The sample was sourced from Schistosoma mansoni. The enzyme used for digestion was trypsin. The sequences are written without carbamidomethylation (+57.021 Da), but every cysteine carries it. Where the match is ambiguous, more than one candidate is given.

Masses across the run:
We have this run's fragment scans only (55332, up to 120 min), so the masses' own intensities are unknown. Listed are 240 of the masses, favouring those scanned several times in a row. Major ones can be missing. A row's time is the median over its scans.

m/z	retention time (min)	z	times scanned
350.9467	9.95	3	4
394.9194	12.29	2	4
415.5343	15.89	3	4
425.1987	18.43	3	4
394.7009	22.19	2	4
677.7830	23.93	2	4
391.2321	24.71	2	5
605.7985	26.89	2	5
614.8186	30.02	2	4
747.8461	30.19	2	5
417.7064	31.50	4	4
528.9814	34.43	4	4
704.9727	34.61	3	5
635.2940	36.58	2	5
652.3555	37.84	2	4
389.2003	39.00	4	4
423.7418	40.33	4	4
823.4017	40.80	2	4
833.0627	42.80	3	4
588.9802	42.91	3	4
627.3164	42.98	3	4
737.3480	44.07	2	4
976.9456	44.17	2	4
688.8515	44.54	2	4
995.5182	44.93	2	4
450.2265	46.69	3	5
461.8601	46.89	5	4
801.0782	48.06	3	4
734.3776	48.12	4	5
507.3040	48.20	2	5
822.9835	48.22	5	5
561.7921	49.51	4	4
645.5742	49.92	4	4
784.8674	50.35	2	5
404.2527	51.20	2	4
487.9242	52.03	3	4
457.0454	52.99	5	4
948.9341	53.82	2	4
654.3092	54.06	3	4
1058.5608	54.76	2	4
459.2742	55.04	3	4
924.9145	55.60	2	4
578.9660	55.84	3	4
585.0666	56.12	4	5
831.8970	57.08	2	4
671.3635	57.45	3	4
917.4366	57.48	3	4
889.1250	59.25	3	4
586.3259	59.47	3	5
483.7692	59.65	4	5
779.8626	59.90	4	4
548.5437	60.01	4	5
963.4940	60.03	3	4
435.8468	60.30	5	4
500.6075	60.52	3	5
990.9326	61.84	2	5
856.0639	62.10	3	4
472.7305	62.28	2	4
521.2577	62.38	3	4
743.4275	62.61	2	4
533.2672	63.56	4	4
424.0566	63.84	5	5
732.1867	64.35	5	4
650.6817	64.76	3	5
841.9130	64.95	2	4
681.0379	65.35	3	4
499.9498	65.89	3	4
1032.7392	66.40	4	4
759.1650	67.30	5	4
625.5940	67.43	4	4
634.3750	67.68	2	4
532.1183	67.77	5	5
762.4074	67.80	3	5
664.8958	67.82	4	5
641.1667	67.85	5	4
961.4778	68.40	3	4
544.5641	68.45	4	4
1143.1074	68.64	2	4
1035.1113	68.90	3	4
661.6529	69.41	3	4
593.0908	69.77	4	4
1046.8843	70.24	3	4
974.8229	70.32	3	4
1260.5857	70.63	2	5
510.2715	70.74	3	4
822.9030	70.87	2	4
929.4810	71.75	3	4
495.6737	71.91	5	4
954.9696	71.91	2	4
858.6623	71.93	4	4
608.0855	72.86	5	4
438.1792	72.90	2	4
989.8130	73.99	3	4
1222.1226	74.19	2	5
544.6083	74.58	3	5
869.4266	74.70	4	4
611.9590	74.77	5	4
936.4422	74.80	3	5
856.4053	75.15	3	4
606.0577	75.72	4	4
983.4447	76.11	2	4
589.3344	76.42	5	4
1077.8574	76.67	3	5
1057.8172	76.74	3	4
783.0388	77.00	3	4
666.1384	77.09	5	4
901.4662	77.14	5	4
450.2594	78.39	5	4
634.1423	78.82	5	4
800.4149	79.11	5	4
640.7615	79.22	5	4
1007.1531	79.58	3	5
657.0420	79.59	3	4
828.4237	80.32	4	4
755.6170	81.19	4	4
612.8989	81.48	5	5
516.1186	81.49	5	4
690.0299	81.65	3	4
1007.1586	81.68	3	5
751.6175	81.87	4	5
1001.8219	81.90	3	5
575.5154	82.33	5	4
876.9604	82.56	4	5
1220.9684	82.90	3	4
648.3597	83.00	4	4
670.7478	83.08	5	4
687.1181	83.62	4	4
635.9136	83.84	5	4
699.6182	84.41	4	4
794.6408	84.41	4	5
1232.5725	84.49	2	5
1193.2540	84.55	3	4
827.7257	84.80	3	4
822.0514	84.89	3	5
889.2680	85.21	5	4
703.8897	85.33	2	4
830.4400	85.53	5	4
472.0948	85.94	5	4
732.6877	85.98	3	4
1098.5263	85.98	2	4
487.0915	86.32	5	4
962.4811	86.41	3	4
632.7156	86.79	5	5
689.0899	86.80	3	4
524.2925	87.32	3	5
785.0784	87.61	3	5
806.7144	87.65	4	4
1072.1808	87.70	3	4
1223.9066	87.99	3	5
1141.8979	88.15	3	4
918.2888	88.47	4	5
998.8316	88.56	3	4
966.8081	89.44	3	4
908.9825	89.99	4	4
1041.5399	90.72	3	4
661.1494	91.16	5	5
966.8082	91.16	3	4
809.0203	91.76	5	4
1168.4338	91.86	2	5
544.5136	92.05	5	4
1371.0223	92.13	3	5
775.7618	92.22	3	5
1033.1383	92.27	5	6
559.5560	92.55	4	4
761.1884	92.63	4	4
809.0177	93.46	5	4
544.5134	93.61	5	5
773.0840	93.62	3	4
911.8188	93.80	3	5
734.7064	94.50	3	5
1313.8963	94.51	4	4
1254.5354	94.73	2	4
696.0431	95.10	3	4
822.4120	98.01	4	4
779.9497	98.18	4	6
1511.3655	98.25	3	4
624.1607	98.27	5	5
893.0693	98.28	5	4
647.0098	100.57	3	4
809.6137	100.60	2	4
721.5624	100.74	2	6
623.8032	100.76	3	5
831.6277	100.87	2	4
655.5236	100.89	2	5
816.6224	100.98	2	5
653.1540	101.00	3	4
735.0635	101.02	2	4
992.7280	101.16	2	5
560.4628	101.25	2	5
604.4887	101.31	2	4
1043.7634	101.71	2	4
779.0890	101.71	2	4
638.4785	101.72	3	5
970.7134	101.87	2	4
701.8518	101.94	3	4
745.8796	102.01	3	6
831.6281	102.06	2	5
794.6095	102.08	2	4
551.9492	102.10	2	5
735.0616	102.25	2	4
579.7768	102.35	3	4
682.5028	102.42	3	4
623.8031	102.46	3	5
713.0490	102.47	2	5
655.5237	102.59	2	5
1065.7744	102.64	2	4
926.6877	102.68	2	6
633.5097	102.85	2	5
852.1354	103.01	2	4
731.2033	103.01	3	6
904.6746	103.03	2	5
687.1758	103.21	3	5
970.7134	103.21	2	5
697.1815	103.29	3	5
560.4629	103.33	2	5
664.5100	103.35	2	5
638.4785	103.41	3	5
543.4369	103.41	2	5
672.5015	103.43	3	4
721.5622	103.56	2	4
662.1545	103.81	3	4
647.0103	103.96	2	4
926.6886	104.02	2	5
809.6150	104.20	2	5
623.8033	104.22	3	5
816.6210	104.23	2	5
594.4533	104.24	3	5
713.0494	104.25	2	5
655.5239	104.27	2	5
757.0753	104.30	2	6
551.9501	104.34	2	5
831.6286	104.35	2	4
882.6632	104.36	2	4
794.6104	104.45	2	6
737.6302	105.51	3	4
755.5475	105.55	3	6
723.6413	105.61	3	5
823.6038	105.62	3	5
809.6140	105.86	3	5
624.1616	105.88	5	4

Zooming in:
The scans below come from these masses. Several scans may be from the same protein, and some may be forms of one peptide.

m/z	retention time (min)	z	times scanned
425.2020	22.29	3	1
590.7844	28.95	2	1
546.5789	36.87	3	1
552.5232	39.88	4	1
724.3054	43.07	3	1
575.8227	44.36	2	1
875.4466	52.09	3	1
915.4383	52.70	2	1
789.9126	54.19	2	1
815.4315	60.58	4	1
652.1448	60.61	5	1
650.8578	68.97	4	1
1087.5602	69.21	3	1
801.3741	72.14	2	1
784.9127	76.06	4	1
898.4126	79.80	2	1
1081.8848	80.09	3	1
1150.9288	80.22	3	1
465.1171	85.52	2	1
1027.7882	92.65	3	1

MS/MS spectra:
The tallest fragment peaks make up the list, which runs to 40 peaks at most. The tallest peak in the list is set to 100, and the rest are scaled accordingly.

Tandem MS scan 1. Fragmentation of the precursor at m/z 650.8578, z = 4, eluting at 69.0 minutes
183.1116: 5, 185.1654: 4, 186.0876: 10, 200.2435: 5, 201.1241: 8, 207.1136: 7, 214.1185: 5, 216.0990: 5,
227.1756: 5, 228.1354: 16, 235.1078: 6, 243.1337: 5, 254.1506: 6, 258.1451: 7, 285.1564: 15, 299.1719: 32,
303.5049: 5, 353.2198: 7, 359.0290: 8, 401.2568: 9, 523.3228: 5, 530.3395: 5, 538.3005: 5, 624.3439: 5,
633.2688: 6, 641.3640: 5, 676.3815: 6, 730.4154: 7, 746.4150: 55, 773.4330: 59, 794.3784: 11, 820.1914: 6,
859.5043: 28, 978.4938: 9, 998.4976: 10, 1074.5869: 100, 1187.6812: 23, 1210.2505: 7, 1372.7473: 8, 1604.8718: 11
Match: INALTGATESGLVNAISQISEVQKR via the M+1 peak [strong]
Fragment matches:
183.1116: 5 internal IS-H2O, 185.1654: 4 ?, 186.0876: 10 internal NA, 200.2435: 5 ?, 201.1241: 8 internal IS, 207.1136: 7 ?, 214.1185: 5 internal VN, 216.0990: 5 internal SQ,
227.1756: 5 ?, 228.1354: 16 b2, 235.1078: 6 ?, 243.1337: 5 ?, 254.1506: 6 ?, 258.1451: 7 internal SGL, 285.1564: 15 internal VNA, 299.1719: 32 b3,
303.5049: 5 ?, 353.2198: 7 ?, 359.0290: 8 ?, 401.2568: 9 ?, 523.3228: 5 ?, 530.3395: 5 y4, 538.3005: 5 ?, 624.3439: 5 b7-NH3,
633.2688: 6 ?, 641.3640: 5 b7, 676.3815: 6 ?, 730.4154: 7 ?, 746.4150: 55 y6, 773.4330: 59 ?, 794.3784: 11 ?, 820.1914: 6 ?,
859.5043: 28 y7, 978.4938: 9 ?, 998.4976: 10 b11-NH3, 1074.5869: 100 y9, 1187.6812: 23 y10, 1210.2505: 7 ?, 1372.7473: 8 y12, 1604.8718: 11 ?

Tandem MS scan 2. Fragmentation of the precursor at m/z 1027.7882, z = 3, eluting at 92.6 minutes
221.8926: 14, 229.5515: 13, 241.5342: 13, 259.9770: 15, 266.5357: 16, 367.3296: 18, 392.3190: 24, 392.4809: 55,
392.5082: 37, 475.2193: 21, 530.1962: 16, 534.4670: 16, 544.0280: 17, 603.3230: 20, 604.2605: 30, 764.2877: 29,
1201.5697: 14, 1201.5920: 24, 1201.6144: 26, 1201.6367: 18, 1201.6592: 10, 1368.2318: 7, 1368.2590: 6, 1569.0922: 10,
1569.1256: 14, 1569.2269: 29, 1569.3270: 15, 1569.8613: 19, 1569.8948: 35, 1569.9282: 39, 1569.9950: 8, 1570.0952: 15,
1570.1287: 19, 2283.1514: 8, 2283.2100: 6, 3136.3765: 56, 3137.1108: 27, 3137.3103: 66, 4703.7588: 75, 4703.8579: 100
Match: unknown

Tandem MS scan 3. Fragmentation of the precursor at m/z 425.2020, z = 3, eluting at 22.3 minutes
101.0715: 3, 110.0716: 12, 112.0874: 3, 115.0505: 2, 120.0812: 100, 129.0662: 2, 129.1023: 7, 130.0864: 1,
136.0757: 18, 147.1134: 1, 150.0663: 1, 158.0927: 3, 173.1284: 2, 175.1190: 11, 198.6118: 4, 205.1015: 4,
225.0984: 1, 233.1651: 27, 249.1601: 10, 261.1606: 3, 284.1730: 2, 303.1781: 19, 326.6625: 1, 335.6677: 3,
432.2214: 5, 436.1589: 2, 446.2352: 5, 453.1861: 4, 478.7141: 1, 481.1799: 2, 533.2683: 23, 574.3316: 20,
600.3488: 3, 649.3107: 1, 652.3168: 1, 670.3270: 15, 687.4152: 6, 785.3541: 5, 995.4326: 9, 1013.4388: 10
Match: FLGGNDHTEQR [very strong]
Fragment matches:
101.0715: 3 imm. Q, 110.0716: 12 imm. H, 112.0874: 3 imm. R-NH3, 115.0505: 2 internal GG, 120.0812: 100 imm. F, 129.0662: 2 ?, 129.1023: 7 ?, 130.0864: 1 ?,
136.0757: 18 ?, 147.1134: 1 ?, 150.0663: 1 ?, 158.0927: 3 y1-NH3, 173.1284: 2 ?, 175.1190: 11 y1, 198.6118: 4 ?, 205.1015: 4 ?,
225.0984: 1 ?, 233.1651: 27 a2, 249.1601: 10 ?, 261.1606: 3 b2, 284.1730: 2 ?, 303.1781: 19 y2, 326.6625: 1 y5-H2O^2+, 335.6677: 3 y5^2+,
432.2214: 5 y3, 436.1589: 2 ?, 446.2352: 5 ?, 453.1861: 4 ?, 478.7141: 1 y8^2+, 481.1799: 2 ?, 533.2683: 23 y4, 574.3316: 20 ?,
600.3488: 3 ?, 649.3107: 1 ?, 652.3168: 1 y5-H2O, 670.3270: 15 y5, 687.4152: 6 ?, 785.3541: 5 y6, 995.4326: 9 y9-H2O, 1013.4388: 10 y9

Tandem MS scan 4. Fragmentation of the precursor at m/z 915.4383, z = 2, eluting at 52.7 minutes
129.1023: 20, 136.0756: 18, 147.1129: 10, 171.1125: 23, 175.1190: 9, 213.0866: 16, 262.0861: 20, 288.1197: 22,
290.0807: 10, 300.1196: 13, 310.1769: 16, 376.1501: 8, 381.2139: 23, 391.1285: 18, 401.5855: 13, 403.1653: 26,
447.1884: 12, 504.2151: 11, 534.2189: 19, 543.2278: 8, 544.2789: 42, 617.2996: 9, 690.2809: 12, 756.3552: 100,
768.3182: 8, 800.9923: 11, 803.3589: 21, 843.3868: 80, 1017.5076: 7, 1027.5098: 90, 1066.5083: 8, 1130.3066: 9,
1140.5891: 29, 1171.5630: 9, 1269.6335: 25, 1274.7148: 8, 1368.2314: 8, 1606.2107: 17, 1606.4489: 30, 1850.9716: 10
Match: LGETCELIASPDYAYK [moderate]
Fragment matches:
129.1023: 20 y1-H2O, 136.0756: 18 imm. Y, 147.1129: 10 y1, 171.1125: 23 b2, 175.1190: 9 ?, 213.0866: 16 internal PD, 262.0861: 20 internal TC, 288.1197: 22 internal GET,
290.0807: 10 internal CE, 300.1196: 13 internal SPD, 310.1769: 16 y2, 376.1501: 8 internal PDY, 381.2139: 23 y3, 391.1285: 18 internal ETC, 401.5855: 13 ?, 403.1653: 26 internal CEL,
447.1884: 12 internal PDYA, 504.2151: 11 internal TCEL, 534.2189: 19 ?, 543.2278: 8 b5-H2O, 544.2789: 42 y4, 617.2996: 9 ?, 690.2809: 12 b6, 756.3552: 100 y6,
768.3182: 8 ?, 800.9923: 11 ?, 803.3589: 21 b7, 843.3868: 80 y7, 1017.5076: 7 ?, 1027.5098: 90 y9, 1066.5083: 8 ?, 1130.3066: 9 ?,
1140.5891: 29 y10, 1171.5630: 9 b11, 1269.6335: 25 y11, 1274.7148: 8 ?, 1368.2314: 8 ?, 1606.2107: 17 ?, 1606.4489: 30 ?, 1850.9716: 10 ?

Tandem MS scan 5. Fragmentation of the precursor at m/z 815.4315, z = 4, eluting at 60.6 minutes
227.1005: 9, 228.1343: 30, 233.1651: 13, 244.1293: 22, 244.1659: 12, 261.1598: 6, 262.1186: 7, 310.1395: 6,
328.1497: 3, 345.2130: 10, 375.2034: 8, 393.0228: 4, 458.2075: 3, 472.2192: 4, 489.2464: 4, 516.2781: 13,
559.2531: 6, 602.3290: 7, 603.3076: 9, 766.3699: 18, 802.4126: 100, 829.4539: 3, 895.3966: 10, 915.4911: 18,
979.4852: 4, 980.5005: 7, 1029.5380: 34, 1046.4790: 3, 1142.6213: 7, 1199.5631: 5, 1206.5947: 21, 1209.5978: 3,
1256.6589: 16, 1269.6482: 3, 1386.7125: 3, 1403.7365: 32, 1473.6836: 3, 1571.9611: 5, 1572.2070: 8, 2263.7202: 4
Match: FIPFKGHEDKIPISIDNVPETIYSPSNAK via the M+2 peak [strong]
Fragment matches:
227.1005: 9 ?, 228.1343: 30 ?, 233.1651: 13 a2, 244.1293: 22 ?, 244.1659: 12 ?, 261.1598: 6 b2, 262.1186: 7 ?, 310.1395: 6 internal PET-H2O,
328.1497: 3 internal PET, 345.2130: 10 ?, 375.2034: 8 ?, 393.0228: 4 ?, 458.2075: 3 ?, 472.2192: 4 ?, 489.2464: 4 ?, 516.2781: 13 y5,
559.2531: 6 ?, 602.3290: 7 ?, 603.3076: 9 y6, 766.3699: 18 y7, 802.4126: 100 ?, 829.4539: 3 ?, 895.3966: 10 ?, 915.4911: 18 ?,
979.4852: 4 ?, 980.5005: 7 y9, 1029.5380: 34 y19^2+, 1046.4790: 3 ?, 1142.6213: 7 ?, 1199.5631: 5 ?, 1206.5947: 21 y11, 1209.5978: 3 ?,
1256.6589: 16 ?, 1269.6482: 3 ?, 1386.7125: 3 ?, 1403.7365: 32 ?, 1473.6836: 3 ?, 1571.9611: 5 ?, 1572.2070: 8 ?, 2263.7202: 4 ?

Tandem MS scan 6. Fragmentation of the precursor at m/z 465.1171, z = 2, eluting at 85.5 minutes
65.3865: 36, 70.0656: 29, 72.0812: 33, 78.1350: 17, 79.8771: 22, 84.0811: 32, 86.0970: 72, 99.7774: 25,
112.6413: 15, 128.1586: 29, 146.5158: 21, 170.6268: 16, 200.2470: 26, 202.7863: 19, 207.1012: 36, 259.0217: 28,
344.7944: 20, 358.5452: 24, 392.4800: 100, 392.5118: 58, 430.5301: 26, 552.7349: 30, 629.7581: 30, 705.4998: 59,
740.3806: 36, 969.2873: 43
Match: none found

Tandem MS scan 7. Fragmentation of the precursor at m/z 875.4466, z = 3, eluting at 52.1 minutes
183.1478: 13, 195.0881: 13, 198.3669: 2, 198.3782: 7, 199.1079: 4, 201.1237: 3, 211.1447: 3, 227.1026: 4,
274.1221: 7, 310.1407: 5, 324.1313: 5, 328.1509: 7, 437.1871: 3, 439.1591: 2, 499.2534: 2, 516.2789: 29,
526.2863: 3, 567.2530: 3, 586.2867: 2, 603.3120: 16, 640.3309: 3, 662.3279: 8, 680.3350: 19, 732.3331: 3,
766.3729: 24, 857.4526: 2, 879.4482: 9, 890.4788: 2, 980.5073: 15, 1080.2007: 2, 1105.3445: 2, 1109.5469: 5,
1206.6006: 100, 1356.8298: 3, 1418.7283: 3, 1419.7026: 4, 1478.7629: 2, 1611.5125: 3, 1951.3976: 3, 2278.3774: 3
Match: GHEDKIPISIDNVPETIYSPSNAK [very strong]
Fragment matches:
183.1478: 13 internal IP-CO, 195.0881: 13 b2, 198.3669: 2 ?, 198.3782: 7 ?, 199.1079: 4 internal PE-CO, 201.1237: 3 y2-NH3, 211.1447: 3 internal IP, 227.1026: 4 internal PE,
274.1221: 7 ?, 310.1407: 5 internal PET-H2O, 324.1313: 5 b3, 328.1509: 7 internal PET, 437.1871: 3 ?, 439.1591: 2 b4, 499.2534: 2 y5-NH3, 516.2789: 29 y5,
526.2863: 3 internal PISID, 567.2530: 3 b5, 586.2867: 2 y6-NH3, 603.3120: 16 y6, 640.3309: 3 internal PISIDN, 662.3279: 8 b6-H2O, 680.3350: 19 b6, 732.3331: 3 ?,
766.3729: 24 y7, 857.4526: 2 ?, 879.4482: 9 y8, 890.4788: 2 b8, 980.5073: 15 y9, 1080.2007: 2 ?, 1105.3445: 2 ?, 1109.5469: 5 y10,
1206.6006: 100 y11, 1356.8298: 3 ?, 1418.7283: 3 b13, 1419.7026: 4 y13, 1478.7629: 2 ?, 1611.5125: 3 ?, 1951.3976: 3 ?, 2278.3774: 3 ?

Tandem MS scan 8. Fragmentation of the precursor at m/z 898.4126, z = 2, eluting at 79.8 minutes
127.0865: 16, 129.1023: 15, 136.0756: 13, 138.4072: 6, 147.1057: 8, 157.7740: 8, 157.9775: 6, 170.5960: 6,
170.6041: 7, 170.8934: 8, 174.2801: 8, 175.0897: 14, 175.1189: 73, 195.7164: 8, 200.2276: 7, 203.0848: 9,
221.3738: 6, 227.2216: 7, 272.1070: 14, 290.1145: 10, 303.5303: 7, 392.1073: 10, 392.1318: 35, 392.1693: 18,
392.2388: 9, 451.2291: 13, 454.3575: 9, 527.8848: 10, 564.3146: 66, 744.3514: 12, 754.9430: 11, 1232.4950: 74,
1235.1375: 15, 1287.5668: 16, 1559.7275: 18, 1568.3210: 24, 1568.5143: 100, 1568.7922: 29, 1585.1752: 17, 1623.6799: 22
Match: unidentified

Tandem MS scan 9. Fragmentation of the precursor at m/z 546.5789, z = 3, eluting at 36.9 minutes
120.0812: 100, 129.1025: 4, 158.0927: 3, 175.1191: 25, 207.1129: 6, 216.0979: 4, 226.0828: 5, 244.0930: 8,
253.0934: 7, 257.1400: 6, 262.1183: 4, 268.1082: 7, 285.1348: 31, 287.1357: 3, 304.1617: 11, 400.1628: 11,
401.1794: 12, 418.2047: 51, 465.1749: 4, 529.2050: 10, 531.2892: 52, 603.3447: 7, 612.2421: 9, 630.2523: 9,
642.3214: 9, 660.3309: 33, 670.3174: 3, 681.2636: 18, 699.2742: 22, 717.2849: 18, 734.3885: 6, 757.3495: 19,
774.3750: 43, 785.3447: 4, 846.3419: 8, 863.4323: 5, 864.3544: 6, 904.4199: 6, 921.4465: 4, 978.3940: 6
Match: FHDETSFNELNER [very strong]
Fragment matches:
120.0812: 100 imm. F, 129.1025: 4 ?, 158.0927: 3 y1-NH3, 175.1191: 25 y1, 207.1129: 6 ?, 216.0979: 4 internal NE-CO, 226.0828: 5 internal NE-H2O, 244.0930: 8 internal NE,
253.0934: 7 internal HD, 257.1400: 6 a2, 262.1183: 4 internal FN, 268.1082: 7 ?, 285.1348: 31 b2, 287.1357: 3 y2-NH3, 304.1617: 11 y2, 400.1628: 11 b3,
401.1794: 12 y3-NH3, 418.2047: 51 y3, 465.1749: 4 ?, 529.2050: 10 b4, 531.2892: 52 y4, 603.3447: 7 ?, 612.2421: 9 b5-H2O, 630.2523: 9 b5,
642.3214: 9 y5-H2O, 660.3309: 33 y5, 670.3174: 3 ?, 681.2636: 18 ?, 699.2742: 22 b6-H2O, 717.2849: 18 b6, 734.3885: 6 ?, 757.3495: 19 y6-NH3,
774.3750: 43 y6, 785.3447: 4 ?, 846.3419: 8 b7-H2O, 863.4323: 5 ?, 864.3544: 6 b7, 904.4199: 6 y7-NH3, 921.4465: 4 y7, 978.3940: 6 b8

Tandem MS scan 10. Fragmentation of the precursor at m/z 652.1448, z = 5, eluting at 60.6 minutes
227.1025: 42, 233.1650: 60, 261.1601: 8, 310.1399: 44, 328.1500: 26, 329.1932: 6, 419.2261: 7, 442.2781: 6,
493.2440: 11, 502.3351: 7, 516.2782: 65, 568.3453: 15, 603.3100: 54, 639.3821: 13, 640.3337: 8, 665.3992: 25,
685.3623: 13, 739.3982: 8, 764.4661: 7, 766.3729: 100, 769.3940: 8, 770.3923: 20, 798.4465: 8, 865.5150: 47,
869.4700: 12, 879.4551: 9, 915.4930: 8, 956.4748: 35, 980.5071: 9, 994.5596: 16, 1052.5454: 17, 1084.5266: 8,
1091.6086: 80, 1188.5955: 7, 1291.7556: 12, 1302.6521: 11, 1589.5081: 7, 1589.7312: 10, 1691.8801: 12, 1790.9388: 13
Compared with scan 7, this peptide measures about 632.37 Da heavier. The peaks in common include that scan's y5, y6, y7, y8 and y9.
Match: FIPFKGHEDKIPISIDNVPETIYSPSNAK [strong]
Fragment matches:
227.1025: 42 ?, 233.1650: 60 a2, 261.1601: 8 b2, 310.1399: 44 internal PET-H2O, 328.1500: 26 internal PET, 329.1932: 6 ?, 419.2261: 7 y4, 442.2781: 6 ?,
493.2440: 11 ?, 502.3351: 7 ?, 516.2782: 65 y5, 568.3453: 15 ?, 603.3100: 54 y6, 639.3821: 13 ?, 640.3337: 8 internal PISIDN, 665.3992: 25 ?,
685.3623: 13 ?, 739.3982: 8 ?, 764.4661: 7 ?, 766.3729: 100 y7, 769.3940: 8 ?, 770.3923: 20 ?, 798.4465: 8 ?, 865.5150: 47 ?,
869.4700: 12 ?, 879.4551: 9 y8, 915.4930: 8 ?, 956.4748: 35 ?, 980.5071: 9 y9, 994.5596: 16 ?, 1052.5454: 17 ?, 1084.5266: 8 ?,
1091.6086: 80 ?, 1188.5955: 7 y11-H2O, 1291.7556: 12 ?, 1302.6521: 11 ?, 1589.5081: 7 ?, 1589.7312: 10 ?, 1691.8801: 12 ?, 1790.9388: 13 ?

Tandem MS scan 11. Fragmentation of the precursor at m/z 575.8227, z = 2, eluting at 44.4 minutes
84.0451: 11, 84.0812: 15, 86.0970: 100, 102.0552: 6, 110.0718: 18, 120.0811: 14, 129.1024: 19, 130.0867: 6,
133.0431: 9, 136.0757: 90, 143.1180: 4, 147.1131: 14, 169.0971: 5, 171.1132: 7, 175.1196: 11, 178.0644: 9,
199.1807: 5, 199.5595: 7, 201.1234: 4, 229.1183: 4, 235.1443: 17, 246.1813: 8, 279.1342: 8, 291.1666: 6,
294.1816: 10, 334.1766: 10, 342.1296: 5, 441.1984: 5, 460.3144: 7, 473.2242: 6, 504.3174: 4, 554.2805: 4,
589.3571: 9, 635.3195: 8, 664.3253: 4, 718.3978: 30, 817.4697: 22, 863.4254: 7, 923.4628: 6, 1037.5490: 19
Match: LGYVEETIVK [very strong]
Fragment matches:
84.0451: 11 imm. E-H2O, 84.0812: 15 imm. K-NH3, 86.0970: 100 imm. L/I, 102.0552: 6 imm. E, 110.0718: 18 ?, 120.0811: 14 ?, 129.1024: 19 y1-H2O, 130.0867: 6 y1-NH3,
133.0431: 9 ?, 136.0757: 90 imm. Y, 143.1180: 4 a2, 147.1131: 14 y1, 169.0971: 5 ?, 171.1132: 7 b2, 175.1196: 11 ?, 178.0644: 9 ?,
199.1807: 5 ?, 199.5595: 7 ?, 201.1234: 4 internal VE-CO, 229.1183: 4 internal VE, 235.1443: 17 ?, 246.1813: 8 y2, 279.1342: 8 ?, 291.1666: 6 ?,
294.1816: 10 ?, 334.1766: 10 b3, 342.1296: 5 ?, 441.1984: 5 ?, 460.3144: 7 y4, 473.2242: 6 internal EETI, 504.3174: 4 ?, 554.2805: 4 ?,
589.3571: 9 y5, 635.3195: 8 ?, 664.3253: 4 ?, 718.3978: 30 y6, 817.4697: 22 y7, 863.4254: 7 ?, 923.4628: 6 ?, 1037.5490: 19 y9

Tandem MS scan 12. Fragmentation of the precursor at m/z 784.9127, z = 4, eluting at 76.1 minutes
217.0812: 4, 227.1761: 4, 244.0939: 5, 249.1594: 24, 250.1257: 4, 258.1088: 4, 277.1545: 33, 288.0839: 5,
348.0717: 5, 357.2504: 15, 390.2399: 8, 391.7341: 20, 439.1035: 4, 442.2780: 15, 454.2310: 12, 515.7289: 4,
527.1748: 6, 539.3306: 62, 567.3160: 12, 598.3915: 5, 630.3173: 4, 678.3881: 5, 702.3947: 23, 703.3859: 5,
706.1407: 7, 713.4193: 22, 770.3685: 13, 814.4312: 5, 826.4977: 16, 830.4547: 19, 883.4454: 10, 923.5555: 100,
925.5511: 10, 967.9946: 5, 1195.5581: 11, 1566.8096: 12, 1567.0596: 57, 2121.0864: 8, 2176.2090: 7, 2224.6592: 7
Match: YLIATSEQPIAAFHQDEWLPIDQLPIK [strong]
Fragment matches:
217.0812: 4 ?, 227.1761: 4 ?, 244.0939: 5 ?, 249.1594: 24 a2, 250.1257: 4 ?, 258.1088: 4 ?, 277.1545: 33 b2, 288.0839: 5 ?,
348.0717: 5 ?, 357.2504: 15 y3, 390.2399: 8 b3, 391.7341: 20 ?, 439.1035: 4 ?, 442.2780: 15 ?, 454.2310: 12 internal PIDQ, 515.7289: 4 ?,
527.1748: 6 ?, 539.3306: 62 ?, 567.3160: 12 internal PIDQL, 598.3915: 5 y5, 630.3173: 4 ?, 678.3881: 5 ?, 702.3947: 23 ?, 703.3859: 5 ?,
706.1407: 7 ?, 713.4193: 22 y6, 770.3685: 13 ?, 814.4312: 5 ?, 826.4977: 16 y7, 830.4547: 19 ?, 883.4454: 10 ?, 923.5555: 100 y8,
925.5511: 10 ?, 967.9946: 5 ?, 1195.5581: 11 ?, 1566.8096: 12 ?, 1567.0596: 57 ?, 2121.0864: 8 ?, 2176.2090: 7 ?, 2224.6592: 7 ?

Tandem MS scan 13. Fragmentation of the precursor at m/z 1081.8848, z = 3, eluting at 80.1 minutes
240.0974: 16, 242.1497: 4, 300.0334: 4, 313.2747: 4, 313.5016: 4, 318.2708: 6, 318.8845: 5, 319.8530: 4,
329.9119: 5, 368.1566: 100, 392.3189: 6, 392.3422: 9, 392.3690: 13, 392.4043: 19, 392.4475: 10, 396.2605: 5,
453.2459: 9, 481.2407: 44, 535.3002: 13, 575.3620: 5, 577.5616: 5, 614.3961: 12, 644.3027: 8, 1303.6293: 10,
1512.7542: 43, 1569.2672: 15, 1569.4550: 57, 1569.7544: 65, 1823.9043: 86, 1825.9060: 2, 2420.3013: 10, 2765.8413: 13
Match: [-17.0265]-QQQLYEIGNLLHPDVPISNNEEDNLVIR [strong]
Fragment matches:
240.0974: 16 b2, 242.1497: 4 internal QL, 300.0334: 4 ?, 313.2747: 4 ?, 313.5016: 4 ?, 318.2708: 6 ?, 318.8845: 5 ?, 319.8530: 4 ?,
329.9119: 5 ?, 368.1566: 100 b3, 392.3189: 6 ?, 392.3422: 9 ?, 392.3690: 13 ?, 392.4043: 19 ?, 392.4475: 10 ?, 396.2605: 5 ?,
453.2459: 9 a4, 481.2407: 44 b4, 535.3002: 13 ?, 575.3620: 5 ?, 577.5616: 5 ?, 614.3961: 12 y5, 644.3027: 8 b5, 1303.6293: 10 ?,
1512.7542: 43 y13, 1569.2672: 15 ?, 1569.4550: 57 ?, 1569.7544: 65 ?, 1823.9043: 86 y16, 1825.9060: 2 ?, 2420.3013: 10 ?, 2765.8413: 13 ?

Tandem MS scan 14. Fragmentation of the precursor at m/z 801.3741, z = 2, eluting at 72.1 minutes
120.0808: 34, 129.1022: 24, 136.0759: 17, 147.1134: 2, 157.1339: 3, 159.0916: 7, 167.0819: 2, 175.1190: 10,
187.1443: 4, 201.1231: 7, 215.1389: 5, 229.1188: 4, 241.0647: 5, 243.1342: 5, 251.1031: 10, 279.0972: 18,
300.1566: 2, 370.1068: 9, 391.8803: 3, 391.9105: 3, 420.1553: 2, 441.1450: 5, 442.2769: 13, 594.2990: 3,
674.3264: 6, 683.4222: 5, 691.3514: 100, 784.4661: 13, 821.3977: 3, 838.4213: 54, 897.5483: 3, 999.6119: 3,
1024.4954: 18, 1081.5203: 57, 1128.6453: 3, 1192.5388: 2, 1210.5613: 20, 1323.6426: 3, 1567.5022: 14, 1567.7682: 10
Match: YDLEGWFPGSGAFR [very strong]
Fragment matches:
120.0808: 34 imm. F, 129.1022: 24 ?, 136.0759: 17 imm. Y, 147.1134: 2 ?, 157.1339: 3 ?, 159.0916: 7 imm. W, 167.0819: 2 ?, 175.1190: 10 y1,
187.1443: 4 ?, 201.1231: 7 internal DL-CO, 215.1389: 5 internal LE-CO, 229.1188: 4 internal DL, 241.0647: 5 ?, 243.1342: 5 internal LE, 251.1031: 10 a2, 279.0972: 18 b2,
300.1566: 2 internal LEG, 370.1068: 9 ?, 391.8803: 3 ?, 391.9105: 3 ?, 420.1553: 2 ?, 441.1450: 5 ?, 442.2769: 13 ?, 594.2990: 3 y6,
674.3264: 6 y7-NH3, 683.4222: 5 ?, 691.3514: 100 y7, 784.4661: 13 ?, 821.3977: 3 y8-NH3, 838.4213: 54 y8, 897.5483: 3 ?, 999.6119: 3 ?,
1024.4954: 18 y9, 1081.5203: 57 y10, 1128.6453: 3 ?, 1192.5388: 2 ?, 1210.5613: 20 y11, 1323.6426: 3 y12, 1567.5022: 14 ?, 1567.7682: 10 ?

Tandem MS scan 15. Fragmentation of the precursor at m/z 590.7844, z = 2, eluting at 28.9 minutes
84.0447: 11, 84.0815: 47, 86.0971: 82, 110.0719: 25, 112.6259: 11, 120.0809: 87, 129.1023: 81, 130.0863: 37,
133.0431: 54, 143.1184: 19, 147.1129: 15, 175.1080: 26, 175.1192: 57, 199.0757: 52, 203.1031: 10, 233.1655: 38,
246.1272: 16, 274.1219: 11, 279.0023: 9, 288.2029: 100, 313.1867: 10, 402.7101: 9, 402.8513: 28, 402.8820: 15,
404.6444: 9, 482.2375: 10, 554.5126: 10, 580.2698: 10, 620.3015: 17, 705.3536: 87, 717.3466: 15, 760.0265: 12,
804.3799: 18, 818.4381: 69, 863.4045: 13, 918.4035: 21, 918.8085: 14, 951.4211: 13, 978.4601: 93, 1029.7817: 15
Match: TTCLNSTDIR [very strong]
Fragment matches:
84.0447: 11 ?, 84.0815: 47 ?, 86.0971: 82 imm. L/I, 110.0719: 25 ?, 112.6259: 11 ?, 120.0809: 87 ?, 129.1023: 81 ?, 130.0863: 37 ?,
133.0431: 54 imm. C(cam), 143.1184: 19 ?, 147.1129: 15 ?, 175.1080: 26 a2, 175.1192: 57 y1, 199.0757: 52 ?, 203.1031: 10 b2, 233.1655: 38 ?,
246.1272: 16 internal CL-CO, 274.1219: 11 internal CL, 279.0023: 9 ?, 288.2029: 100 y2, 313.1867: 10 ?, 402.7101: 9 ?, 402.8513: 28 ?, 402.8820: 15 ?,
404.6444: 9 ?, 482.2375: 10 ?, 554.5126: 10 ?, 580.2698: 10 ?, 620.3015: 17 ?, 705.3536: 87 y6, 717.3466: 15 ?, 760.0265: 12 ?,
804.3799: 18 ?, 818.4381: 69 y7, 863.4045: 13 ?, 918.4035: 21 ?, 918.8085: 14 ?, 951.4211: 13 ?, 978.4601: 93 y8, 1029.7817: 15 ?

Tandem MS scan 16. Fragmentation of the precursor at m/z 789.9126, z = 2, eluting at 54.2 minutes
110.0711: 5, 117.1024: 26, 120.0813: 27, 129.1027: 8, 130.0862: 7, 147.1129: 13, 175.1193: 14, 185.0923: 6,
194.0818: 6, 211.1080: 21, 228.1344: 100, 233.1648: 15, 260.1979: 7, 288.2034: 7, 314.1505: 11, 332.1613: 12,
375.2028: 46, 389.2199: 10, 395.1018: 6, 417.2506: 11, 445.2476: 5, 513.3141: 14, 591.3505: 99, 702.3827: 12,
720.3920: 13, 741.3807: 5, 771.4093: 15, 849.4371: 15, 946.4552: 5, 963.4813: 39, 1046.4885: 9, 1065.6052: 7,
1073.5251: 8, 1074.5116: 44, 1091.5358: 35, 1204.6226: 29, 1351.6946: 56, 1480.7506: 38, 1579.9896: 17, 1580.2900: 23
Match: VQFIQNEEPSFIK [very strong]
Fragment matches:
110.0711: 5 ?, 117.1024: 26 ?, 120.0813: 27 imm. F, 129.1027: 8 y1-H2O, 130.0862: 7 y1-NH3, 147.1129: 13 y1, 175.1193: 14 ?, 185.0923: 6 internal PS,
194.0818: 6 ?, 211.1080: 21 b2-NH3, 228.1344: 100 b2, 233.1648: 15 ?, 260.1979: 7 y2, 288.2034: 7 ?, 314.1505: 11 internal PSF-H2O, 332.1613: 12 internal PSF,
375.2028: 46 b3, 389.2199: 10 internal QFI, 395.1018: 6 ?, 417.2506: 11 ?, 445.2476: 5 internal PSFI, 513.3141: 14 ?, 591.3505: 99 y5, 702.3827: 12 y6-H2O,
720.3920: 13 y6, 741.3807: 5 ?, 771.4093: 15 ?, 849.4371: 15 y7, 946.4552: 5 y8-NH3, 963.4813: 39 y8, 1046.4885: 9 ?, 1065.6052: 7 ?,
1073.5251: 8 y9-H2O, 1074.5116: 44 y9-NH3, 1091.5358: 35 y9, 1204.6226: 29 y10, 1351.6946: 56 y11, 1480.7506: 38 ?, 1579.9896: 17 ?, 1580.2900: 23 ?

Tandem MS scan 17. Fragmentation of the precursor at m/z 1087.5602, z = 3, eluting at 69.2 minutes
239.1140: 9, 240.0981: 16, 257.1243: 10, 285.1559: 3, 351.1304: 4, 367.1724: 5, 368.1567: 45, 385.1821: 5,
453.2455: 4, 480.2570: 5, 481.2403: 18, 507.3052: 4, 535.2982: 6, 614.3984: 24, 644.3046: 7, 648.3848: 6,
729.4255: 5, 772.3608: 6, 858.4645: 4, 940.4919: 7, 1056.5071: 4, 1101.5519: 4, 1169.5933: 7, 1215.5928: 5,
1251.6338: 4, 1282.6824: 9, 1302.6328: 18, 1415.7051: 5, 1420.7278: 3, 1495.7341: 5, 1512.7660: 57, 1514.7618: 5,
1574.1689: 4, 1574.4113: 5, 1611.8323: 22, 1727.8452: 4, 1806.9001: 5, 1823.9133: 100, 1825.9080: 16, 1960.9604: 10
Against scan 13, the neutral mass is about 17.03 Da heavier. Recurring here: scan 13's y5, y13 and y16. Moved by the same mass: scan 13's b2 to 257.1243, b3 to 385.1821.
Match: QQQLYEIGNLLHPDVPISNNEEDNLVIR [strong]
Fragment matches:
239.1140: 9 b2-H2O, 240.0981: 16 b2-NH3, 257.1243: 10 b2, 285.1559: 3 internal IGN, 351.1304: 4 ?, 367.1724: 5 b3-H2O, 368.1567: 45 b3-NH3, 385.1821: 5 b3,
453.2455: 4 ?, 480.2570: 5 b4-H2O, 481.2403: 18 b4-NH3, 507.3052: 4 ?, 535.2982: 6 ?, 614.3984: 24 y5, 644.3046: 7 b5-NH3, 648.3848: 6 ?,
729.4255: 5 y6, 772.3608: 6 b6-H2O, 858.4645: 4 y7, 940.4919: 7 ?, 1056.5071: 4 b9-H2O, 1101.5519: 4 y9, 1169.5933: 7 b10-H2O, 1215.5928: 5 y10,
1251.6338: 4 ?, 1282.6824: 9 b11-H2O, 1302.6328: 18 y11, 1415.7051: 5 y12, 1420.7278: 3 b12-NH3, 1495.7341: 5 y13-NH3, 1512.7660: 57 y13, 1514.7618: 5 ?,
1574.1689: 4 ?, 1574.4113: 5 ?, 1611.8323: 22 y14, 1727.8452: 4 ?, 1806.9001: 5 y16-NH3, 1823.9133: 100 y16, 1825.9080: 16 ?, 1960.9604: 10 y17

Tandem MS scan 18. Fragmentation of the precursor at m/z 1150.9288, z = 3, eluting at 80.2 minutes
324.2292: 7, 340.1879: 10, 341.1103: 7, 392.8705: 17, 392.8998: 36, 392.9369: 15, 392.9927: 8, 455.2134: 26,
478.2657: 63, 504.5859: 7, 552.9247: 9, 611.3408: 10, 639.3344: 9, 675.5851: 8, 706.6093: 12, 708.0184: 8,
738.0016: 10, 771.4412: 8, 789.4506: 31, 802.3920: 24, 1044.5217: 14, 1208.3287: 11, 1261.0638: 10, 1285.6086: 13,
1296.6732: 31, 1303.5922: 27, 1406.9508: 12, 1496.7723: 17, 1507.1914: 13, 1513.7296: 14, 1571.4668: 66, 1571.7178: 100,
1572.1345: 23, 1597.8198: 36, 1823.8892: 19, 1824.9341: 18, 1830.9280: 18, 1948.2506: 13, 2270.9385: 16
Match: LPIEDAYLEGSDPILNLTSLANANHPTLPFSK [strong]
Fragment matches:
324.2292: 7 b3, 340.1879: 10 internal PIE, 341.1103: 7 ?, 392.8705: 17 ?, 392.8998: 36 ?, 392.9369: 15 ?, 392.9927: 8 ?, 455.2134: 26 internal PIED,
478.2657: 63 y4, 504.5859: 7 ?, 552.9247: 9 ?, 611.3408: 10 a6, 639.3344: 9 b6, 675.5851: 8 ?, 706.6093: 12 ?, 708.0184: 8 ?,
738.0016: 10 ?, 771.4412: 8 y7-H2O, 789.4506: 31 y7, 802.3920: 24 b7, 1044.5217: 14 b9, 1208.3287: 11 ?, 1261.0638: 10 ?, 1285.6086: 13 b12-H2O,
1296.6732: 31 y12, 1303.5922: 27 b12, 1406.9508: 12 ?, 1496.7723: 17 y14, 1507.1914: 13 ?, 1513.7296: 14 b14, 1571.4668: 66 ?, 1571.7178: 100 ?,
1572.1345: 23 ?, 1597.8198: 36 y15, 1823.8892: 19 ?, 1824.9341: 18 y17, 1830.9280: 18 ?, 1948.2506: 13 ?, 2270.9385: 16 ?

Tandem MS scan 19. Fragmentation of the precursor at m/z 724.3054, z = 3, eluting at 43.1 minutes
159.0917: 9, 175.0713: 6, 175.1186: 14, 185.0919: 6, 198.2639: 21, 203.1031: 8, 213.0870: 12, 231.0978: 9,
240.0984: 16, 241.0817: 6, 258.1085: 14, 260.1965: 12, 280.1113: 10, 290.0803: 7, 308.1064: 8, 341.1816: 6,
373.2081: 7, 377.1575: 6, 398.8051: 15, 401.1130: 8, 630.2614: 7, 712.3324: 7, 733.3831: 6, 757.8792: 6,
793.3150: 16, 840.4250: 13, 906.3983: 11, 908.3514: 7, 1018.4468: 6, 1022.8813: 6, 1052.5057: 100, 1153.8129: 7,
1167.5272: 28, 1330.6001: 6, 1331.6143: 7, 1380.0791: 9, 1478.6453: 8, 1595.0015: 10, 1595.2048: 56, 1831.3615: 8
Match: SSTEECFYDPDKCEYIK [strong]
Fragment matches:
159.0917: 9 ?, 175.0713: 6 b2, 175.1186: 14 ?, 185.0919: 6 ?, 198.2639: 21 ?, 203.1031: 8 ?, 213.0870: 12 ?, 231.0978: 9 ?,
240.0984: 16 ?, 241.0817: 6 ?, 258.1085: 14 b3-H2O, 260.1965: 12 y2, 280.1113: 10 ?, 290.0803: 7 ?, 308.1064: 8 ?, 341.1816: 6 internal PDK,
373.2081: 7 ?, 377.1575: 6 ?, 398.8051: 15 ?, 401.1130: 8 ?, 630.2614: 7 ?, 712.3324: 7 y5, 733.3831: 6 ?, 757.8792: 6 ?,
793.3150: 16 internal PDKCEY, 840.4250: 13 y6, 906.3983: 11 ?, 908.3514: 7 ?, 1018.4468: 6 ?, 1022.8813: 6 ?, 1052.5057: 100 y8, 1153.8129: 7 ?,
1167.5272: 28 y9, 1330.6001: 6 y10, 1331.6143: 7 y10 iso1, 1380.0791: 9 ?, 1478.6453: 8 ?, 1595.0015: 10 ?, 1595.2048: 56 ?, 1831.3615: 8 ?

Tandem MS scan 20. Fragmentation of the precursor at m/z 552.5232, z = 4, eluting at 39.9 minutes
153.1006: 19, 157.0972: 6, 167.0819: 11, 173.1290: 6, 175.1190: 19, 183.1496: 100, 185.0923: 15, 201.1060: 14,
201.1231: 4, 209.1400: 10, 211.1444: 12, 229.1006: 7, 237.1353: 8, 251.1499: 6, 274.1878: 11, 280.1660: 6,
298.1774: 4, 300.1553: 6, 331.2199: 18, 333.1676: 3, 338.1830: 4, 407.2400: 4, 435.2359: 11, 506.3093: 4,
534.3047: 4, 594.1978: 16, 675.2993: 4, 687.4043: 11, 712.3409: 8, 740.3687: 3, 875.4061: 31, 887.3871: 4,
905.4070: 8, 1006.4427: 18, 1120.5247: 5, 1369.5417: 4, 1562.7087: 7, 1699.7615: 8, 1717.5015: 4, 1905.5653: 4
Match: PIPSIHVNSIEDTENDDRR [strong]
Fragment matches:
153.1006: 19 ?, 157.0972: 6 internal PS-CO, 167.0819: 11 internal PS-H2O, 173.1290: 6 internal SI-CO, 175.1190: 19 y1, 183.1496: 100 a2, 185.0923: 15 internal PS, 201.1060: 14 ?,
201.1231: 4 internal SI, 209.1400: 10 internal HV-CO, 211.1444: 12 b2, 229.1006: 7 ?, 237.1353: 8 internal HV, 251.1499: 6 internal IH, 274.1878: 11 ?, 280.1660: 6 internal IPS-H2O,
298.1774: 4 internal IPS, 300.1553: 6 ?, 331.2199: 18 y2, 333.1676: 3 ?, 338.1830: 4 internal SIH, 407.2400: 4 ?, 435.2359: 11 internal PSIH, 506.3093: 4 ?,
534.3047: 4 internal PSIHV, 594.1978: 16 ?, 675.2993: 4 y11^2+, 687.4043: 11 ?, 712.3409: 8 ?, 740.3687: 3 ?, 875.4061: 31 ?, 887.3871: 4 ?,
905.4070: 8 y7, 1006.4427: 18 ?, 1120.5247: 5 ?, 1369.5417: 4 ?, 1562.7087: 7 y13, 1699.7615: 8 y14, 1717.5015: 4 ?, 1905.5653: 4 ?

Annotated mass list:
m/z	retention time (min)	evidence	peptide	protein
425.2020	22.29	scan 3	FLGGNDHTEQR	Putative troponin I (G4VJ45)
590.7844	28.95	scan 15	TTCLNSTDIR	SWI/SNF complex-related (A0A3Q0KQ42)
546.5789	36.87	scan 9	FHDETSFNELNER	serine--tRNA ligase (G4VIZ9)
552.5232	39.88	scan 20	PIPSIHVNSIEDTENDDRR	Putative troponin I (G4VJ45)
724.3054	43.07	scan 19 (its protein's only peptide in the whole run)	SSTEECFYDPDKCEYIK	Dolichyl-phosphate beta-glucosyltransferase (A0A3Q0KE65) (rests on one peptide)
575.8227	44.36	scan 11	LGYVEETIVK	DUF4604 domain-containing protein (A0A5K4F6C2)
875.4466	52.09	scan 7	GHEDKIPISIDNVPETIYSPSNAK	serine--tRNA ligase (G4VIZ9)
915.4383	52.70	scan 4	LGETCELIASPDYAYK (uncertain)	-
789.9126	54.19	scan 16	VQFIQNEEPSFIK	DUF4604 domain-containing protein (A0A5K4F6C2)
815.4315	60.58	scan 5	FIPFKGHEDKIPISIDNVPETIYSPSNAK via the M+2 peak	serine--tRNA ligase (G4VIZ9)
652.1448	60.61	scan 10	FIPFKGHEDKIPISIDNVPETIYSPSNAK	serine--tRNA ligase (G4VIZ9)
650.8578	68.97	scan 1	INALTGATESGLVNAISQISEVQKR via the M+1 peak	serine--tRNA ligase (G4VIZ9)
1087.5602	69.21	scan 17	QQQLYEIGNLLHPDVPISNNEEDNLVIR	serine--tRNA ligase (G4VIZ9)
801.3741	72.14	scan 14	YDLEGWFPGSGAFR	serine--tRNA ligase (G4VIZ9)
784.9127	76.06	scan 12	YLIATSEQPIAAFHQDEWLPIDQLPIK	serine--tRNA ligase (G4VIZ9)
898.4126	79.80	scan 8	no label	-
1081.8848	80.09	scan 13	[-17.0265]-QQQLYEIGNLLHPDVPISNNEEDNLVIR	serine--tRNA ligase (G4VIZ9)
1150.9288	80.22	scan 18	LPIEDAYLEGSDPILNLTSLANANHPTLPFSK	SWI/SNF complex-related (A0A3Q0KQ42)
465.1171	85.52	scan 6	no label	-
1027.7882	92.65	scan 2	no label	-

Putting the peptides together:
- Scans 1, 5, 7, 9, 10, 12, 13, 14 and 17: 7 peptides of serine--tRNA ligase (G4VIZ9). These scans cover residues 131-158, 276-302, 386-399 and 476-542 of its 619 residues.
- Scans 3 and 20: 2 peptides of Putative troponin I (G4VJ45). These scans cover residues 2-20 and 64-74 of its 337 residues.
- Scans 11 and 16: 2 peptides of DUF4604 domain-containing protein (A0A5K4F6C2). These scans cover residues 7-19 and 83-92 of its 168 residues.
- Scans 15 and 18: 2 peptides of SWI/SNF complex-related (A0A3Q0KQ42). These scans cover residues 742-751 and 822-853 of its 1512 residues.